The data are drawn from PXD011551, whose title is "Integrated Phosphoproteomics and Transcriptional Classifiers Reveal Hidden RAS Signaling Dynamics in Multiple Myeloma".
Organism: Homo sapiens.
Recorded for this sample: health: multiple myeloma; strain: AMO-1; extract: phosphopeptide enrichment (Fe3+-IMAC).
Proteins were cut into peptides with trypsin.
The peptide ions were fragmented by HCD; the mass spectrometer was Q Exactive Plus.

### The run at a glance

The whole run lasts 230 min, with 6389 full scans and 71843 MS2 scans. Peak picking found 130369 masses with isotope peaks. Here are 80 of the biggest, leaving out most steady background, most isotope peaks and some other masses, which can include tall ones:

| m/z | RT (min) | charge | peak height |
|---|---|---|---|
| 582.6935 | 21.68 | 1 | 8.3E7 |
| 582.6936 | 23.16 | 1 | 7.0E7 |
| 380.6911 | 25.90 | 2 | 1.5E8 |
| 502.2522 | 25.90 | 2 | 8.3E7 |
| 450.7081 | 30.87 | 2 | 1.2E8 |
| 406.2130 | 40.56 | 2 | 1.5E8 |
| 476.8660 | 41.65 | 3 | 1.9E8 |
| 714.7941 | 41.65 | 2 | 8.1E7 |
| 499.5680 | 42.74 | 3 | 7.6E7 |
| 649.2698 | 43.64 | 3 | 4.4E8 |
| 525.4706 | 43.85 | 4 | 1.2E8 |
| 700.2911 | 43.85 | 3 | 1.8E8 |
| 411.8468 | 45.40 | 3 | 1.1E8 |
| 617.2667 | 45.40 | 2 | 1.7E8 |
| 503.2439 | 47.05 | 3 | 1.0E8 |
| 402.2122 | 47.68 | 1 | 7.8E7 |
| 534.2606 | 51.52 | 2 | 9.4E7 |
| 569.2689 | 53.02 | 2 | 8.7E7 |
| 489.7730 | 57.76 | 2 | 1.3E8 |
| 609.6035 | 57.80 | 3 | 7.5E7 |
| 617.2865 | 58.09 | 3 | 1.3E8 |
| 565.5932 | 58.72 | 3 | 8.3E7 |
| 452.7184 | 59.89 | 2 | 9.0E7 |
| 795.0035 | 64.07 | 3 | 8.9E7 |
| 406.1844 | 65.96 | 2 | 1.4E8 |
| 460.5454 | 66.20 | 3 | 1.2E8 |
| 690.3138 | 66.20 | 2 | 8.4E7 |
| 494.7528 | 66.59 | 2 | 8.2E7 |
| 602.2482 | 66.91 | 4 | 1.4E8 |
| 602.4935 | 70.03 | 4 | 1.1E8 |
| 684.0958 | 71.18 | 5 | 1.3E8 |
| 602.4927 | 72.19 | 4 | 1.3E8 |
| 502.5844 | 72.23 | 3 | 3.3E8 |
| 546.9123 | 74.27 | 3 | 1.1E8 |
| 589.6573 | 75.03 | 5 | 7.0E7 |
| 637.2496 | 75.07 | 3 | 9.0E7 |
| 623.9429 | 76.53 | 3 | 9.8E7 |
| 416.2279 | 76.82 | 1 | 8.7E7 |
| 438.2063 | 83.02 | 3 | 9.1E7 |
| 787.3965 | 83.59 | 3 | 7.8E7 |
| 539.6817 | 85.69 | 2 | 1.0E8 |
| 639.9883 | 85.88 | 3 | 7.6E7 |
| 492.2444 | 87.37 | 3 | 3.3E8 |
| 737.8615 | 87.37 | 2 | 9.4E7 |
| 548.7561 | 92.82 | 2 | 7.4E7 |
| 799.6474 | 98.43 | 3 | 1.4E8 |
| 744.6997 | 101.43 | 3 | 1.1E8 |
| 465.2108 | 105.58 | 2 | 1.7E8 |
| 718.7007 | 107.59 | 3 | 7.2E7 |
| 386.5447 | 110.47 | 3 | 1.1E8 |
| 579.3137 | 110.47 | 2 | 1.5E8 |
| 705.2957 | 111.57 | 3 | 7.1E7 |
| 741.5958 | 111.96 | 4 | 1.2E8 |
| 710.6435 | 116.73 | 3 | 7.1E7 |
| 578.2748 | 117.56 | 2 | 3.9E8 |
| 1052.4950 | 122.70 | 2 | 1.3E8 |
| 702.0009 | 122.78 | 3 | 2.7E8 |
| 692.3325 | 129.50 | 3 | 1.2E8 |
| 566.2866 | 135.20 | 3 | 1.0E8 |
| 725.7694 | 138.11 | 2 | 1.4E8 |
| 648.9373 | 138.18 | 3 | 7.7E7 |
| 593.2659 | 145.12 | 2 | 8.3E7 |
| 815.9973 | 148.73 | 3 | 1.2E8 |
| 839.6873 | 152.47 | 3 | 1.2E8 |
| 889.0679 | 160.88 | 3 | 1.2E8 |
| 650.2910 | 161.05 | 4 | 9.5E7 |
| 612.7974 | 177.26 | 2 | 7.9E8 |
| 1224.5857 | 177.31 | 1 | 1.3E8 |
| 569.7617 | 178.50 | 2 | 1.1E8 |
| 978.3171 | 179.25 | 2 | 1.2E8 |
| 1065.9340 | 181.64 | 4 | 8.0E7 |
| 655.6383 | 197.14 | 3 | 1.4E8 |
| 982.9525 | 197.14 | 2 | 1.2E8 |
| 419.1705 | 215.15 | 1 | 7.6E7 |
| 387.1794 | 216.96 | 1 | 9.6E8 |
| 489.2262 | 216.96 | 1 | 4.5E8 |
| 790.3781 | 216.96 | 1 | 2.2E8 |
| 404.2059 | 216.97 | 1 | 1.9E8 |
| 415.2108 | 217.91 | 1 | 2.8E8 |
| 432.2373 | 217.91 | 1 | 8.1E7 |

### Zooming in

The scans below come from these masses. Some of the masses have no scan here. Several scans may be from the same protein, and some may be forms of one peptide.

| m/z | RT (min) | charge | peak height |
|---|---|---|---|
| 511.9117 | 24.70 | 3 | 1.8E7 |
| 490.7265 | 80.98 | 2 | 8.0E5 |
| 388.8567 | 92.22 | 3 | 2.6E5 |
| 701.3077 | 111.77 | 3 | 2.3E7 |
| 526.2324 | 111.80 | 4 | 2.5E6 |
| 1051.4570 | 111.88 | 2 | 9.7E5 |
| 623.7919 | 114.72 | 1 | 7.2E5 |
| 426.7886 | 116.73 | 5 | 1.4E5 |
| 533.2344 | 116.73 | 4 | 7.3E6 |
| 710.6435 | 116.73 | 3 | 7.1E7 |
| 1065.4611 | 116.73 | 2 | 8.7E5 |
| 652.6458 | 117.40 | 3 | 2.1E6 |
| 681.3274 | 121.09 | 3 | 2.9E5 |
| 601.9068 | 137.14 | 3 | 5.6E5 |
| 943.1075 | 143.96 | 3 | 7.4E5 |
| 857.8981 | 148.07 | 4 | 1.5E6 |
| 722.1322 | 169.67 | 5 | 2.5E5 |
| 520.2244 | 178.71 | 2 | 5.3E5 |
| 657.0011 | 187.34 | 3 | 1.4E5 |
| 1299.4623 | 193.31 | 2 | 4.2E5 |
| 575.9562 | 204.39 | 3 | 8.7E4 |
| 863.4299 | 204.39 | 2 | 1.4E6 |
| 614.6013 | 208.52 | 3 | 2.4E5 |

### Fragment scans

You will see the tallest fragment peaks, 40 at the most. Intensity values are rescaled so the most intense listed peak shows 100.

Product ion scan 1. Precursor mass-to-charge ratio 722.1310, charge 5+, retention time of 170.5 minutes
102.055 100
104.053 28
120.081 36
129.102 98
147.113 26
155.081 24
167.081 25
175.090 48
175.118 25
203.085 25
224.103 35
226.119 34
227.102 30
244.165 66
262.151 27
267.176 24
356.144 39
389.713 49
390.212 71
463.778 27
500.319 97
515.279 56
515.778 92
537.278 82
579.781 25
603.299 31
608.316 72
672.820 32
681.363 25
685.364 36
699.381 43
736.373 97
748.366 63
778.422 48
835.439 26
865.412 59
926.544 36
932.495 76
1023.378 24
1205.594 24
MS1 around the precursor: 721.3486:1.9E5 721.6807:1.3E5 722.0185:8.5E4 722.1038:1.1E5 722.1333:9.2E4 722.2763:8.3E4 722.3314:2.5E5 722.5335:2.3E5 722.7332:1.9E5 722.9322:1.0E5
Peptide: KLPPPPPQAPPEEENES[+79.9663]EPEEPSGVEGAAFQSR
ID confidence: 90%
Other candidates: -
Source protein: Lysine-specific histone demethylase 1A (KDM1A, O60341)
Explained peaks: {"imm E": 102.055, "imm F": 120.081, "y1": 175.118, "y2": 262.151, "b5++": 267.176, "int PEE": 356.144, "y3": 390.212, "b9++": 463.778, "y4": 537.278, "y12++": 603.299, "y5": 608.316, "b13-NH3++": 681.363, "y7": 736.373, "y8": 865.412, "b9": 926.544, "y12": 1205.594}

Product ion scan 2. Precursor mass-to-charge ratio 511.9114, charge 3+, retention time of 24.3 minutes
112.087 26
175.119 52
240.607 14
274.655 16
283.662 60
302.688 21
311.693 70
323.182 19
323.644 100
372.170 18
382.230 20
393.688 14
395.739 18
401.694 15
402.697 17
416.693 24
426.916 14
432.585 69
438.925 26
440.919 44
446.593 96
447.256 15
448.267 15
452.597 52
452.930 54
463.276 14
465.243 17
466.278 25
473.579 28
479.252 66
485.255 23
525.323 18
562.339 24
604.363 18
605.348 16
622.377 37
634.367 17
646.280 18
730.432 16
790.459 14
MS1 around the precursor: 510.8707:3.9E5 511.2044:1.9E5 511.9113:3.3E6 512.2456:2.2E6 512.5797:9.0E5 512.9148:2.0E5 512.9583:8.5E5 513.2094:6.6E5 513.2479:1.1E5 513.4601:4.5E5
Peptide: unassigned

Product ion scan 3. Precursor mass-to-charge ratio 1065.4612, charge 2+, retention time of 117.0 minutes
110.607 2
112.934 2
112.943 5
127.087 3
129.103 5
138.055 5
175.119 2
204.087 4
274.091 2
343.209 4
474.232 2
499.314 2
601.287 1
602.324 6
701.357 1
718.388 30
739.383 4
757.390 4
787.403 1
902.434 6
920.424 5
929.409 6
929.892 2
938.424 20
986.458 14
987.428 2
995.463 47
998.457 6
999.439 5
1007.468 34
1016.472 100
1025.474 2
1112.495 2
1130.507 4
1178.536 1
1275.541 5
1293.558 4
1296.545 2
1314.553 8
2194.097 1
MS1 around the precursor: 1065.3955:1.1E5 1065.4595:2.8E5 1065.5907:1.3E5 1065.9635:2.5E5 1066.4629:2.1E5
Peptide: RGLLYDS[+79.9663]DEEDEERPAR
ID confidence: 99%
Other candidates: -
Source protein: DNA replication licensing factor MCM2 (MCM2, P49736)
Explained peaks: {"y1": 175.119, "y3": 343.209, "y4": 499.314, "b6-NH3": 701.357, "b6": 718.388, "y6-H2O": 739.383, "y6": 757.390, "b7-H3PO4": 787.403, "b8-H3PO4": 902.434, "b16-H3PO4++": 929.409, "y16-H3PO4++": 938.424, "p-H3PO4++": 1016.472, "y9-H2O": 1112.495, "y9": 1130.507, "b11-H3PO4": 1275.541, "y11-H3PO4": 1314.553}

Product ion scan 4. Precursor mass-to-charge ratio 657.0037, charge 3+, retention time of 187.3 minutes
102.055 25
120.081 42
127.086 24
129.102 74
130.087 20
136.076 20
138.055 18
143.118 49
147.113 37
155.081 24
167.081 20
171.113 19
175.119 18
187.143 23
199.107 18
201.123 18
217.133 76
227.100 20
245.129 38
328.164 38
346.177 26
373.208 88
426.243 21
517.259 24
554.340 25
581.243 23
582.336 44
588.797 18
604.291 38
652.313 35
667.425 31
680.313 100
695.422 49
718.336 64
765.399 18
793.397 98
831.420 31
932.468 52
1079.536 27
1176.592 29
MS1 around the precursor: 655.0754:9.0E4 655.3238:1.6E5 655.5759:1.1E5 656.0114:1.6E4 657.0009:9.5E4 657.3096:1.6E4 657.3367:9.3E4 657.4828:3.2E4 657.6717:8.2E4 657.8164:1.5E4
Peptide: SRS[+79.9663]LGVLPFTLNSGSPEK
ID confidence: 55%
Other candidates: S[+79.9663]RSLGVLPFTLNSGSPEK (35%)
Localization is not certain.
Source protein: Condensin-2 complex subunit D3 (NCAPD3, P42695)
Explained peaks for the first candidate: {"imm E": 102.055, "imm F": 120.081, "y1-H2O": 129.102, "y1-NH3": 130.087, "int LG-CO": 143.118, "y1": 147.113, "int LG": 171.113, "int PF-CO": 217.133, "int PF": 245.129, "int PFT-H2O": 328.164, "int PFT": 346.177, "y3": 373.208, "b4-H3PO4": 426.243, "y5": 517.259, "b5": 581.243, "b6-H3PO4": 582.336, "y11++": 588.797, "y6": 604.291, "a6": 652.313, "b6": 680.313, "b7-H3PO4": 695.422, "y7": 718.336, "a7": 765.399, "b7": 793.397, "y8": 831.420, "y9": 932.468, "y10": 1079.536, "y11": 1176.592}

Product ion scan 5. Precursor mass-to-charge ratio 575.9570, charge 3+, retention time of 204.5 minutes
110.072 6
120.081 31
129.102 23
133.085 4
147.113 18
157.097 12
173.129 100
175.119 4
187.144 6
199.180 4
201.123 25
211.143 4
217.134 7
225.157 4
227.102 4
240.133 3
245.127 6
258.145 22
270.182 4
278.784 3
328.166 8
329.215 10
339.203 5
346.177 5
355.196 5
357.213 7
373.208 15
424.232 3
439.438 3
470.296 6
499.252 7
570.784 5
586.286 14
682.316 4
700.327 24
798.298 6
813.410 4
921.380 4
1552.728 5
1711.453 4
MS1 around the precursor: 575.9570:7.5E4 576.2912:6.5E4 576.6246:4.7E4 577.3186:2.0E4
Peptide: SLGVLPFTLNSGS[+79.9663]PEK
ID confidence: 95%
Other candidates: -
Source protein: Condensin-2 complex subunit D3 (NCAPD3, P42695)
Explained peaks: {"imm F": 120.081, "y1-H2O": 129.102, "y1": 147.113, "int GV": 157.097, "a2": 173.129, "b2": 201.123, "int LP": 211.143, "int PF-CO": 217.134, "int PE": 227.102, "b3-H2O": 240.133, "int PF": 245.127, "b3": 258.145, "int LGV": 270.182, "int PFT-H2O": 328.166, "b4-H2O": 339.203, "int PFT": 346.177, "y3-H2O": 355.196, "b4": 357.213, "y3": 373.208, "b5": 470.296, "y5-H3PO4": 499.252, "y6-H3PO4": 586.286, "y7-H3PO4": 700.327, "y7": 798.298, "y8-H3PO4": 813.410}

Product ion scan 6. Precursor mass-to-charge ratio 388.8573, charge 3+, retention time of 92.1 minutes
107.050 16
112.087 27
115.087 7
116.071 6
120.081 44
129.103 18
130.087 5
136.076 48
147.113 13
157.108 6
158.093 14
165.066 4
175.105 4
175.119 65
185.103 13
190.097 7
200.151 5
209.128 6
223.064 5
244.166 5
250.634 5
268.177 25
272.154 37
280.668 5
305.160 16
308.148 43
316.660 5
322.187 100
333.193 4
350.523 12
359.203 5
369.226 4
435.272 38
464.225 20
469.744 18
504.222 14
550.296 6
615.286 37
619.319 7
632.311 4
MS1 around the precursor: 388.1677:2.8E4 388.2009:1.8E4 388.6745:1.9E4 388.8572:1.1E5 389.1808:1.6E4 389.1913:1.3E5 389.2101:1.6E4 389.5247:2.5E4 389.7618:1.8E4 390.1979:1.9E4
Peptide: KRYS[+79.9663]DIFR
ID confidence: 99%
Other candidates: -
Source protein: GEM-interacting protein (GMIP, Q9P107)
Explained peaks: {"imm R-NH3": 112.087, "imm F": 120.081, "imm Y": 136.076, "y1-H2O": 157.108, "y1-NH3": 158.093, "y1": 175.119, "b2-NH3": 268.177, "y2-NH3": 305.160, "b5-H3PO4++": 316.660, "y2": 322.187, "y3": 435.272, "y7-H3PO4++": 469.744, "y4": 550.296, "y5-H3PO4": 619.319, "b5-H3PO4": 632.311}

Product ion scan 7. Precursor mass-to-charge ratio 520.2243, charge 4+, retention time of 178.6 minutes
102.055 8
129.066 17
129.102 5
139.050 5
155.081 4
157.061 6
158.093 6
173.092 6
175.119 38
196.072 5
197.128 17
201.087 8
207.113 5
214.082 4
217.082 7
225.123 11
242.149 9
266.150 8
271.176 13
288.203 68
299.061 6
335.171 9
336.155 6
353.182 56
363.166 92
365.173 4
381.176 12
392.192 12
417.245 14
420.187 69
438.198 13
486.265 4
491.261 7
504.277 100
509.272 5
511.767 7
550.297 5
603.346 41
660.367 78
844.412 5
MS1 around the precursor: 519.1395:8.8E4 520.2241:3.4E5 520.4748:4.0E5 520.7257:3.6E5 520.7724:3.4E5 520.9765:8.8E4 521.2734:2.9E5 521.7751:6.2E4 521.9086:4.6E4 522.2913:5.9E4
Peptide: unassigned

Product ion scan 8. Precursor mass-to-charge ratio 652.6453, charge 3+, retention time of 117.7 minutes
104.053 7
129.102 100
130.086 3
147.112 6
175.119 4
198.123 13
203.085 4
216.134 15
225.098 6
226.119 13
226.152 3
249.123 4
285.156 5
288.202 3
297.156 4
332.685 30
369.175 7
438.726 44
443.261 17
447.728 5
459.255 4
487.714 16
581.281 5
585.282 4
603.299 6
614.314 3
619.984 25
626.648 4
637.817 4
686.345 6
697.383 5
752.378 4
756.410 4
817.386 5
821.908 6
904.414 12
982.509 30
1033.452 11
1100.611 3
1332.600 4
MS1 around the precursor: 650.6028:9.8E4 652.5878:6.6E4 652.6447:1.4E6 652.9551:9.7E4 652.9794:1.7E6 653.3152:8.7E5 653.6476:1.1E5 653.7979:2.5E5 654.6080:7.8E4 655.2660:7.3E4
Peptide: SKS[+79.9663]LADIKESMENPQAK
ID confidence: 95%
Other candidates: -
Source protein: Calmodulin-regulated spectrin-associated protein 2 (CAMSAP2, Q08AD1)
Explained peaks: {"imm M": 104.053, "y1-H2O": 129.102, "y1-NH3": 130.086, "y1": 147.112, "b2-H2O": 198.123, "b2": 216.134, "b3-H3PO4": 285.156, "int PQA": 297.156, "y4": 443.261, "y10++": 581.281, "p-H3PO4+++": 619.984, "y11++": 637.817, "y6": 686.345, "b7-H3PO4": 697.383, "y7": 817.386, "y15-H3PO4++": 821.908, "y8": 904.414, "y9": 1033.452}

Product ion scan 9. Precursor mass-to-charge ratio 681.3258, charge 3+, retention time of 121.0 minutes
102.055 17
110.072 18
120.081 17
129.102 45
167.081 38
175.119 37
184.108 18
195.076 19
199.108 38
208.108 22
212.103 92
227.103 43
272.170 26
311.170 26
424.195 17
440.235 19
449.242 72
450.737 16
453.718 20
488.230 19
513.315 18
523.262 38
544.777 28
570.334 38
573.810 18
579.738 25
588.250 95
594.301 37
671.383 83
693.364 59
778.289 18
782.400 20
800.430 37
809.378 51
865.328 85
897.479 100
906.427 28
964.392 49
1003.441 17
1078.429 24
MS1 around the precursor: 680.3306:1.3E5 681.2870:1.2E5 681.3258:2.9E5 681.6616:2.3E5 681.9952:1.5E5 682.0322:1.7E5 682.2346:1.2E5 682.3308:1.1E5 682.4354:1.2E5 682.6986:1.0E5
Peptide: ASAGHVAVSS[+79.9663]PTPETGPLQR
ID confidence: 75%
Other candidates: ASAGHVAVS[+79.9663]SPTPETGPLQR (15%)
Localization is not certain.
Source protein: Condensin-2 complex subunit D3 (NCAPD3, P42695)
Explained peaks for the first candidate: {"imm E": 102.055, "imm H": 110.072, "y1": 175.119, "int PT": 199.108, "b3-H2O": 212.103, "int PE": 227.103, "b5": 424.195, "y8-H2O++": 440.235, "y8++": 449.242, "y4": 513.315, "b6": 523.262, "y5": 570.334, "b7": 594.301, "y6": 671.383, "b8": 693.364, "y7": 800.430, "y8": 897.479}

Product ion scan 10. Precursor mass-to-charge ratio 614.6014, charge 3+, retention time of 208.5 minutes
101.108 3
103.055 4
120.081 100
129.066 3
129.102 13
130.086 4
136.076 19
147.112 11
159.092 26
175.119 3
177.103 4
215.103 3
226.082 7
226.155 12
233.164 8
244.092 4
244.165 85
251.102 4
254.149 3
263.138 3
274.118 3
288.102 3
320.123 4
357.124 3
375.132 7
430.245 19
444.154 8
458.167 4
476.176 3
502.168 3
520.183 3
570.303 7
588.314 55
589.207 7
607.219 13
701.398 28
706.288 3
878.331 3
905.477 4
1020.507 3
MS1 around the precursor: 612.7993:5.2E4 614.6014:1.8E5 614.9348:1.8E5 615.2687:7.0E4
Peptide: SSS[+79.9663]MSYVDGFIGTWPK
ID confidence: 30%
Other candidates: SS[+79.9663]SMSYVDGFIGTWPK (25%); S[+79.9663]SSMSYVDGFIGTWPK (20%); SSSMS[+79.9663]YVDGFIGTWPK (15%)
Localization is not certain.
Source protein: Calmodulin-regulated spectrin-associated protein 2 (CAMSAP2, Q08AD1)
Explained peaks for the first candidate: {"imm K": 101.108, "imm F": 120.081, "y1-H2O": 129.102, "y1-NH3": 130.086, "imm Y": 136.076, "y1": 147.112, "imm W": 159.092, "int VD": 215.103, "y2-H2O": 226.155, "b3-H3PO4": 244.092, "y2": 244.165, "int SY": 251.102, "int YV": 263.138, "int DGF": 320.123, "b4-H3PO4": 375.132, "y3": 430.245, "y5-H2O": 570.303, "y5": 588.314, "y6": 701.398, "y9": 1020.507}

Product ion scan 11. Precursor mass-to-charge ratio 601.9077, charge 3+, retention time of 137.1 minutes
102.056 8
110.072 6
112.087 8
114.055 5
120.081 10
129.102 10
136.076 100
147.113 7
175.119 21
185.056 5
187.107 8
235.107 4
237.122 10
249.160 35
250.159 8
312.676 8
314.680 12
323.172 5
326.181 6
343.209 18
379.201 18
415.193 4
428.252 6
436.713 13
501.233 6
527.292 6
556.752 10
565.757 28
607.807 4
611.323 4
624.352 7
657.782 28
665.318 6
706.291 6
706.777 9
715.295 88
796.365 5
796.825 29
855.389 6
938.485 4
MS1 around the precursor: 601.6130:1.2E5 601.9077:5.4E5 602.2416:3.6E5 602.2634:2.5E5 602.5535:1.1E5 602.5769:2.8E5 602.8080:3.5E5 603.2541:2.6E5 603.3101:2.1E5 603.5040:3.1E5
Peptide: LYDS[+79.9663]DEEDEERPAR
ID confidence: 99%
Other candidates: -
Source protein: DNA replication licensing factor MCM2 (MCM2, P49736)
Explained peaks: {"imm E": 102.056, "imm R-NH3": 112.087, "imm Y": 136.076, "y1": 175.119, "a2": 249.160, "y4++": 250.159, "y5++": 314.680, "y3-NH3": 326.181, "y3": 343.209, "y6++": 379.201, "int EER": 415.193, "y7++": 436.713, "y8++": 501.233, "y9-H2O++": 556.752, "y9++": 565.757, "y5-NH3": 611.323, "y11-H3PO4++": 657.782, "y12-H3PO4++": 715.295, "y13-H3PO4++": 796.825, "y7-NH3": 855.389}

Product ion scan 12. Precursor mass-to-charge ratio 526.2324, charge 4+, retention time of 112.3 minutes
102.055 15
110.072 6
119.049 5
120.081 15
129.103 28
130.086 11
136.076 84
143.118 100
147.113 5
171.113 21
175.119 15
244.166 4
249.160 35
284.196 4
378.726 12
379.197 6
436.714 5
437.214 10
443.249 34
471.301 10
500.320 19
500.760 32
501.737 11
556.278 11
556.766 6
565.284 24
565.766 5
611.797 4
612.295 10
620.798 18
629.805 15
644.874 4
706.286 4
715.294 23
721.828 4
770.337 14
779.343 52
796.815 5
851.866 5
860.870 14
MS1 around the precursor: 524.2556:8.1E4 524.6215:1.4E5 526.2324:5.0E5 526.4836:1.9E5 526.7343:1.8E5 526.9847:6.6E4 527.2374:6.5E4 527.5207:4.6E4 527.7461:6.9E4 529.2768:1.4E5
Peptide: GLLYDS[+79.9663]DEEDEERPARK
ID confidence: 99%
Other candidates: -
Source protein: DNA replication licensing factor MCM2 (MCM2, P49736)
Explained peaks: {"imm E": 102.055, "y1-H2O": 129.103, "y1-NH3": 130.086, "imm Y": 136.076, "a2": 143.118, "y1": 147.113, "b2": 171.113, "b3": 284.196, "y6++": 378.726, "y7++": 443.249, "y4": 471.301, "y8++": 500.760, "p-H3PO4++++": 501.737, "y9-H2O++": 556.278, "y9-NH3++": 556.766, "y9++": 565.284, "y10-H2O++": 620.798, "y10++": 629.805, "y12-H3PO4++": 721.828, "y13-H3PO4++": 779.343, "y14-H3PO4++": 860.870}

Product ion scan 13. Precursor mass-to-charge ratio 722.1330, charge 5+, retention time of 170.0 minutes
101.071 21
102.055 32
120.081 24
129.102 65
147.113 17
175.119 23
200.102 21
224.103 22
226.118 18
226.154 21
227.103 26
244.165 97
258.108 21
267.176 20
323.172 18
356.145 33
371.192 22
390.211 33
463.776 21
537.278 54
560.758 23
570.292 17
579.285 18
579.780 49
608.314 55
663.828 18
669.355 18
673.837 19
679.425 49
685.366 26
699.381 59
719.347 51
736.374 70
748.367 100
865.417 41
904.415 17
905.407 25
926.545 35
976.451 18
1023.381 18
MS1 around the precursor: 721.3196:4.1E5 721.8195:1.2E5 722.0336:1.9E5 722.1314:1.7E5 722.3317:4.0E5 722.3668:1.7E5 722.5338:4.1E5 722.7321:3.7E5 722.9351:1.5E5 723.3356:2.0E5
The same precursor as scan 1 and at about the same time. The peaks in common include that scan's b9, b9++, y1, y3, y4, y5, y7 and y8.
Peptide: KLPPPPPQAPPEEENES[+79.9663]EPEEPSGVEGAAFQSR
ID confidence: 50%
Other candidates: KLPPPPPQAPPEEENESEPEEPS[+79.9663]GVEGAAFQSR (40%)
Localization is not certain.
Source protein: Lysine-specific histone demethylase 1A (KDM1A, O60341)
Explained peaks for the first candidate: {"imm Q": 101.071, "imm E": 102.055, "imm F": 120.081, "y1": 175.119, "int GAA": 200.102, "int EGA": 258.108, "b5++": 267.176, "int PPQ": 323.172, "int PEE": 356.145, "y3": 390.211, "b9++": 463.776, "y4": 537.278, "y5": 608.314, "y7-NH3": 719.347, "y7": 736.374, "y8": 865.417, "b9": 926.545}

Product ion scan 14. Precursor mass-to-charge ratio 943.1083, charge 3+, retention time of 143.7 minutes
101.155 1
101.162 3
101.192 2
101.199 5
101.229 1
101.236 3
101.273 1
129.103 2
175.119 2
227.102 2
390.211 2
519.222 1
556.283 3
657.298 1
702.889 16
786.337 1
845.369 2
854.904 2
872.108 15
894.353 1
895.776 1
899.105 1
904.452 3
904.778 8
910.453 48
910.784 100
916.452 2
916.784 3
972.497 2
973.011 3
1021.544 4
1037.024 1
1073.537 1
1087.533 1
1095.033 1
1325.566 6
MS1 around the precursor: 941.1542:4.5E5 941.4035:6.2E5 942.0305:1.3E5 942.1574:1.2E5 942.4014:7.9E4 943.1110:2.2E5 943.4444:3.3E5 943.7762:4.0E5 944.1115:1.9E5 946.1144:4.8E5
Peptide: DGGGVRDEGPAAAGDGLGRPLGPTPS[+79.9663]QSR
ID confidence: 65%
Other candidates: DGGGVRDEGPAAAGDGLGRPLGPT[+79.9663]PSQSR (15%); DGGGVRDEGPAAAGDGLGRPLGPTPSQS[+79.9663]R (5%)
Localization is not certain.
Source protein: Solute carrier family 12 member 2 (SLC12A2, P55011)
Explained peaks for the first candidate: {"y1": 175.119, "y3": 390.211, "y5-H3PO4": 556.283, "b7": 657.298, "y14-H3PO4++": 702.889, "b8": 786.337, "b19++": 854.904, "p-H3PO4+++": 910.453, "p-H3PO4+++ 13C": 910.784, "y21-H3PO4++": 972.497, "y10-H3PO4": 1021.544, "b24++": 1087.533, "b15": 1325.566}

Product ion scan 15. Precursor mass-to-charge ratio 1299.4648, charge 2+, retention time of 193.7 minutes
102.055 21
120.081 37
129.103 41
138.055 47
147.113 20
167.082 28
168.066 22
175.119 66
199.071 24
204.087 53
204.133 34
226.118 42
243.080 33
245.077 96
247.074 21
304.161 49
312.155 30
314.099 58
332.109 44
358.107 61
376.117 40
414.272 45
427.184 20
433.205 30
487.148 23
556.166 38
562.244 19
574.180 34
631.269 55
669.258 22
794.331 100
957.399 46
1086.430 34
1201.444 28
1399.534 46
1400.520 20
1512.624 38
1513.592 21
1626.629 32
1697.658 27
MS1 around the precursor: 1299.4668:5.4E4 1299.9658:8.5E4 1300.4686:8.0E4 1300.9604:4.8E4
Peptide: EMDESLANLS[+79.9663]EDEYYS[+79.9663]EEER
ID confidence: 90%
Other candidates: EMDES[+79.9663]LANLSEDEYYS[+79.9663]EEER (5%)
Localization is not certain.
Source protein: Lysine-specific histone demethylase 1A (KDM1A, O60341)
Explained peaks for the first candidate: {"a1": 102.055, "y1": 175.119, "b2-H2O": 243.080, "int DE": 245.077, "int MD": 247.074, "y2": 304.161, "int DES-H2O": 314.099, "int DES": 332.109, "b3-H2O": 358.107, "b3": 376.117, "y3": 433.205, "b4-H2O": 487.148, "y4": 562.244, "b5-H2O": 574.180, "y5-H3PO4": 631.269, "y6-H3PO4": 794.331, "y7-H3PO4": 957.399, "y8-H3PO4": 1086.430, "y9-H3PO4": 1201.444}

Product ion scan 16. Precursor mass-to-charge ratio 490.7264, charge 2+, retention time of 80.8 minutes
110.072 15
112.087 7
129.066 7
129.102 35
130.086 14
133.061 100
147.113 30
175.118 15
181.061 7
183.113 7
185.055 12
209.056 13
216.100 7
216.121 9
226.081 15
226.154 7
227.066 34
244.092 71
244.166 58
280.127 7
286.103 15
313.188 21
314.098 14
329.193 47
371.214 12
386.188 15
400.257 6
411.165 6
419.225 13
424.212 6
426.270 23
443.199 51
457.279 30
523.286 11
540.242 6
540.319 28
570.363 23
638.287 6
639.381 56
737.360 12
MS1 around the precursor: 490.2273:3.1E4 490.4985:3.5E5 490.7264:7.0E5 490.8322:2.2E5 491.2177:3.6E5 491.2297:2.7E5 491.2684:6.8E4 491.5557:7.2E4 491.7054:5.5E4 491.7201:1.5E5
Peptide: DQVNLS[+79.9663]PK
ID confidence: 99%
Other candidates: -
Source protein: Shugoshin 1 (SGO1, Q5FBB7)
Explained peaks: {"y1-H2O": 129.102, "y1-NH3": 130.086, "y1": 147.113, "a2": 216.100, "b2-H2O": 226.081, "y2-H2O": 226.154, "b2-NH3": 227.066, "b2": 244.092, "y2": 244.166, "y3-H3PO4": 313.188, "y3": 411.165, "y7-H2O++": 424.212, "y4-H3PO4": 426.270, "y5-H3PO4": 540.319, "y5": 638.287, "y6-H3PO4": 639.381, "y6": 737.360}

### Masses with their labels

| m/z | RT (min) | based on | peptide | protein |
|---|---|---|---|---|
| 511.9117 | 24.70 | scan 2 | no label | - |
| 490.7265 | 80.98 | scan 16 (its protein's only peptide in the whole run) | DQVNLS[+79.9663]PK | SGO1 (rests on one peptide) |
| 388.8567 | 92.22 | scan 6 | KRYS[+79.9663]DIFR | GMIP |
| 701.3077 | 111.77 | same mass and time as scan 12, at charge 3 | GLLYDS[+79.9663]DEEDEERPARK | MCM2 |
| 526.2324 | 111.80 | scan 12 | GLLYDS[+79.9663]DEEDEERPARK | MCM2 |
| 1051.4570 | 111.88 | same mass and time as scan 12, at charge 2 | GLLYDS[+79.9663]DEEDEERPARK | MCM2 |
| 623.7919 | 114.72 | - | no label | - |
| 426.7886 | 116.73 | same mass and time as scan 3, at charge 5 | RGLLYDS[+79.9663]DEEDEERPAR | MCM2 |
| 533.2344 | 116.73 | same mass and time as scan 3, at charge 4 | RGLLYDS[+79.9663]DEEDEERPAR | MCM2 |
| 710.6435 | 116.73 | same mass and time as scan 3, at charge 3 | RGLLYDS[+79.9663]DEEDEERPAR | MCM2 |
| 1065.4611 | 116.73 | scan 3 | RGLLYDS[+79.9663]DEEDEERPAR | MCM2 |
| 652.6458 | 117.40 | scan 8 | SKS[+79.9663]LADIKESMENPQAK | CAMSAP2 |
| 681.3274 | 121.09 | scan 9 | ASAGHVAVSS[+79.9663]PTPETGPLQR (site uncertain) | NCAPD3 |
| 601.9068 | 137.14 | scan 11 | LYDS[+79.9663]DEEDEERPAR | MCM2 |
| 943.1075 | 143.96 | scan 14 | DGGGVRDEGPAAAGDGLGRPLGPTPS[+79.9663]QSR (site uncertain) | SLC12A2 |
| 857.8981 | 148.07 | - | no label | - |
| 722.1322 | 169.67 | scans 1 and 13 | KLPPPPPQAPPEEENES[+79.9663]EPEEPSGVEGAAFQSR | KDM1A |
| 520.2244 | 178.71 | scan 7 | no label | - |
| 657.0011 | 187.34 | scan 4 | SRS[+79.9663]LGVLPFTLNSGSPEK (site uncertain) | NCAPD3 |
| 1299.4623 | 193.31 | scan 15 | EMDESLANLS[+79.9663]EDEYYS[+79.9663]EEER (site uncertain) | KDM1A |
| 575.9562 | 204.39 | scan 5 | SLGVLPFTLNSGS[+79.9663]PEK | NCAPD3 |
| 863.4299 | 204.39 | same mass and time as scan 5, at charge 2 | SLGVLPFTLNSGS[+79.9663]PEK | NCAPD3 |
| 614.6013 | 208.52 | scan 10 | SSS[+79.9663]MSYVDGFIGTWPK (site uncertain) | CAMSAP2 |

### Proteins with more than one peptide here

- Scans 1, 13 and 15: 2 peptides of Lysine-specific histone demethylase 1A (KDM1A, O60341). These scans cover residues 122-141 and 150-182 of its 852 residues.
- Scans 3, 11 and 12: 3 peptides of DNA replication licensing factor MCM2 (MCM2, P49736). These scans cover residues 133-150 of its 904 residues.
- Scans 4, 5 and 9: 3 peptides of Condensin-2 complex subunit D3 (NCAPD3, P42695). These scans cover residues 1320-1339 and 1370-1387 of its 1498 residues.
- Scans 8 and 10: 2 peptides of Calmodulin-regulated spectrin-associated protein 2 (CAMSAP2, Q08AD1). These scans cover residues 414-429 and 842-858 of its 1489 residues.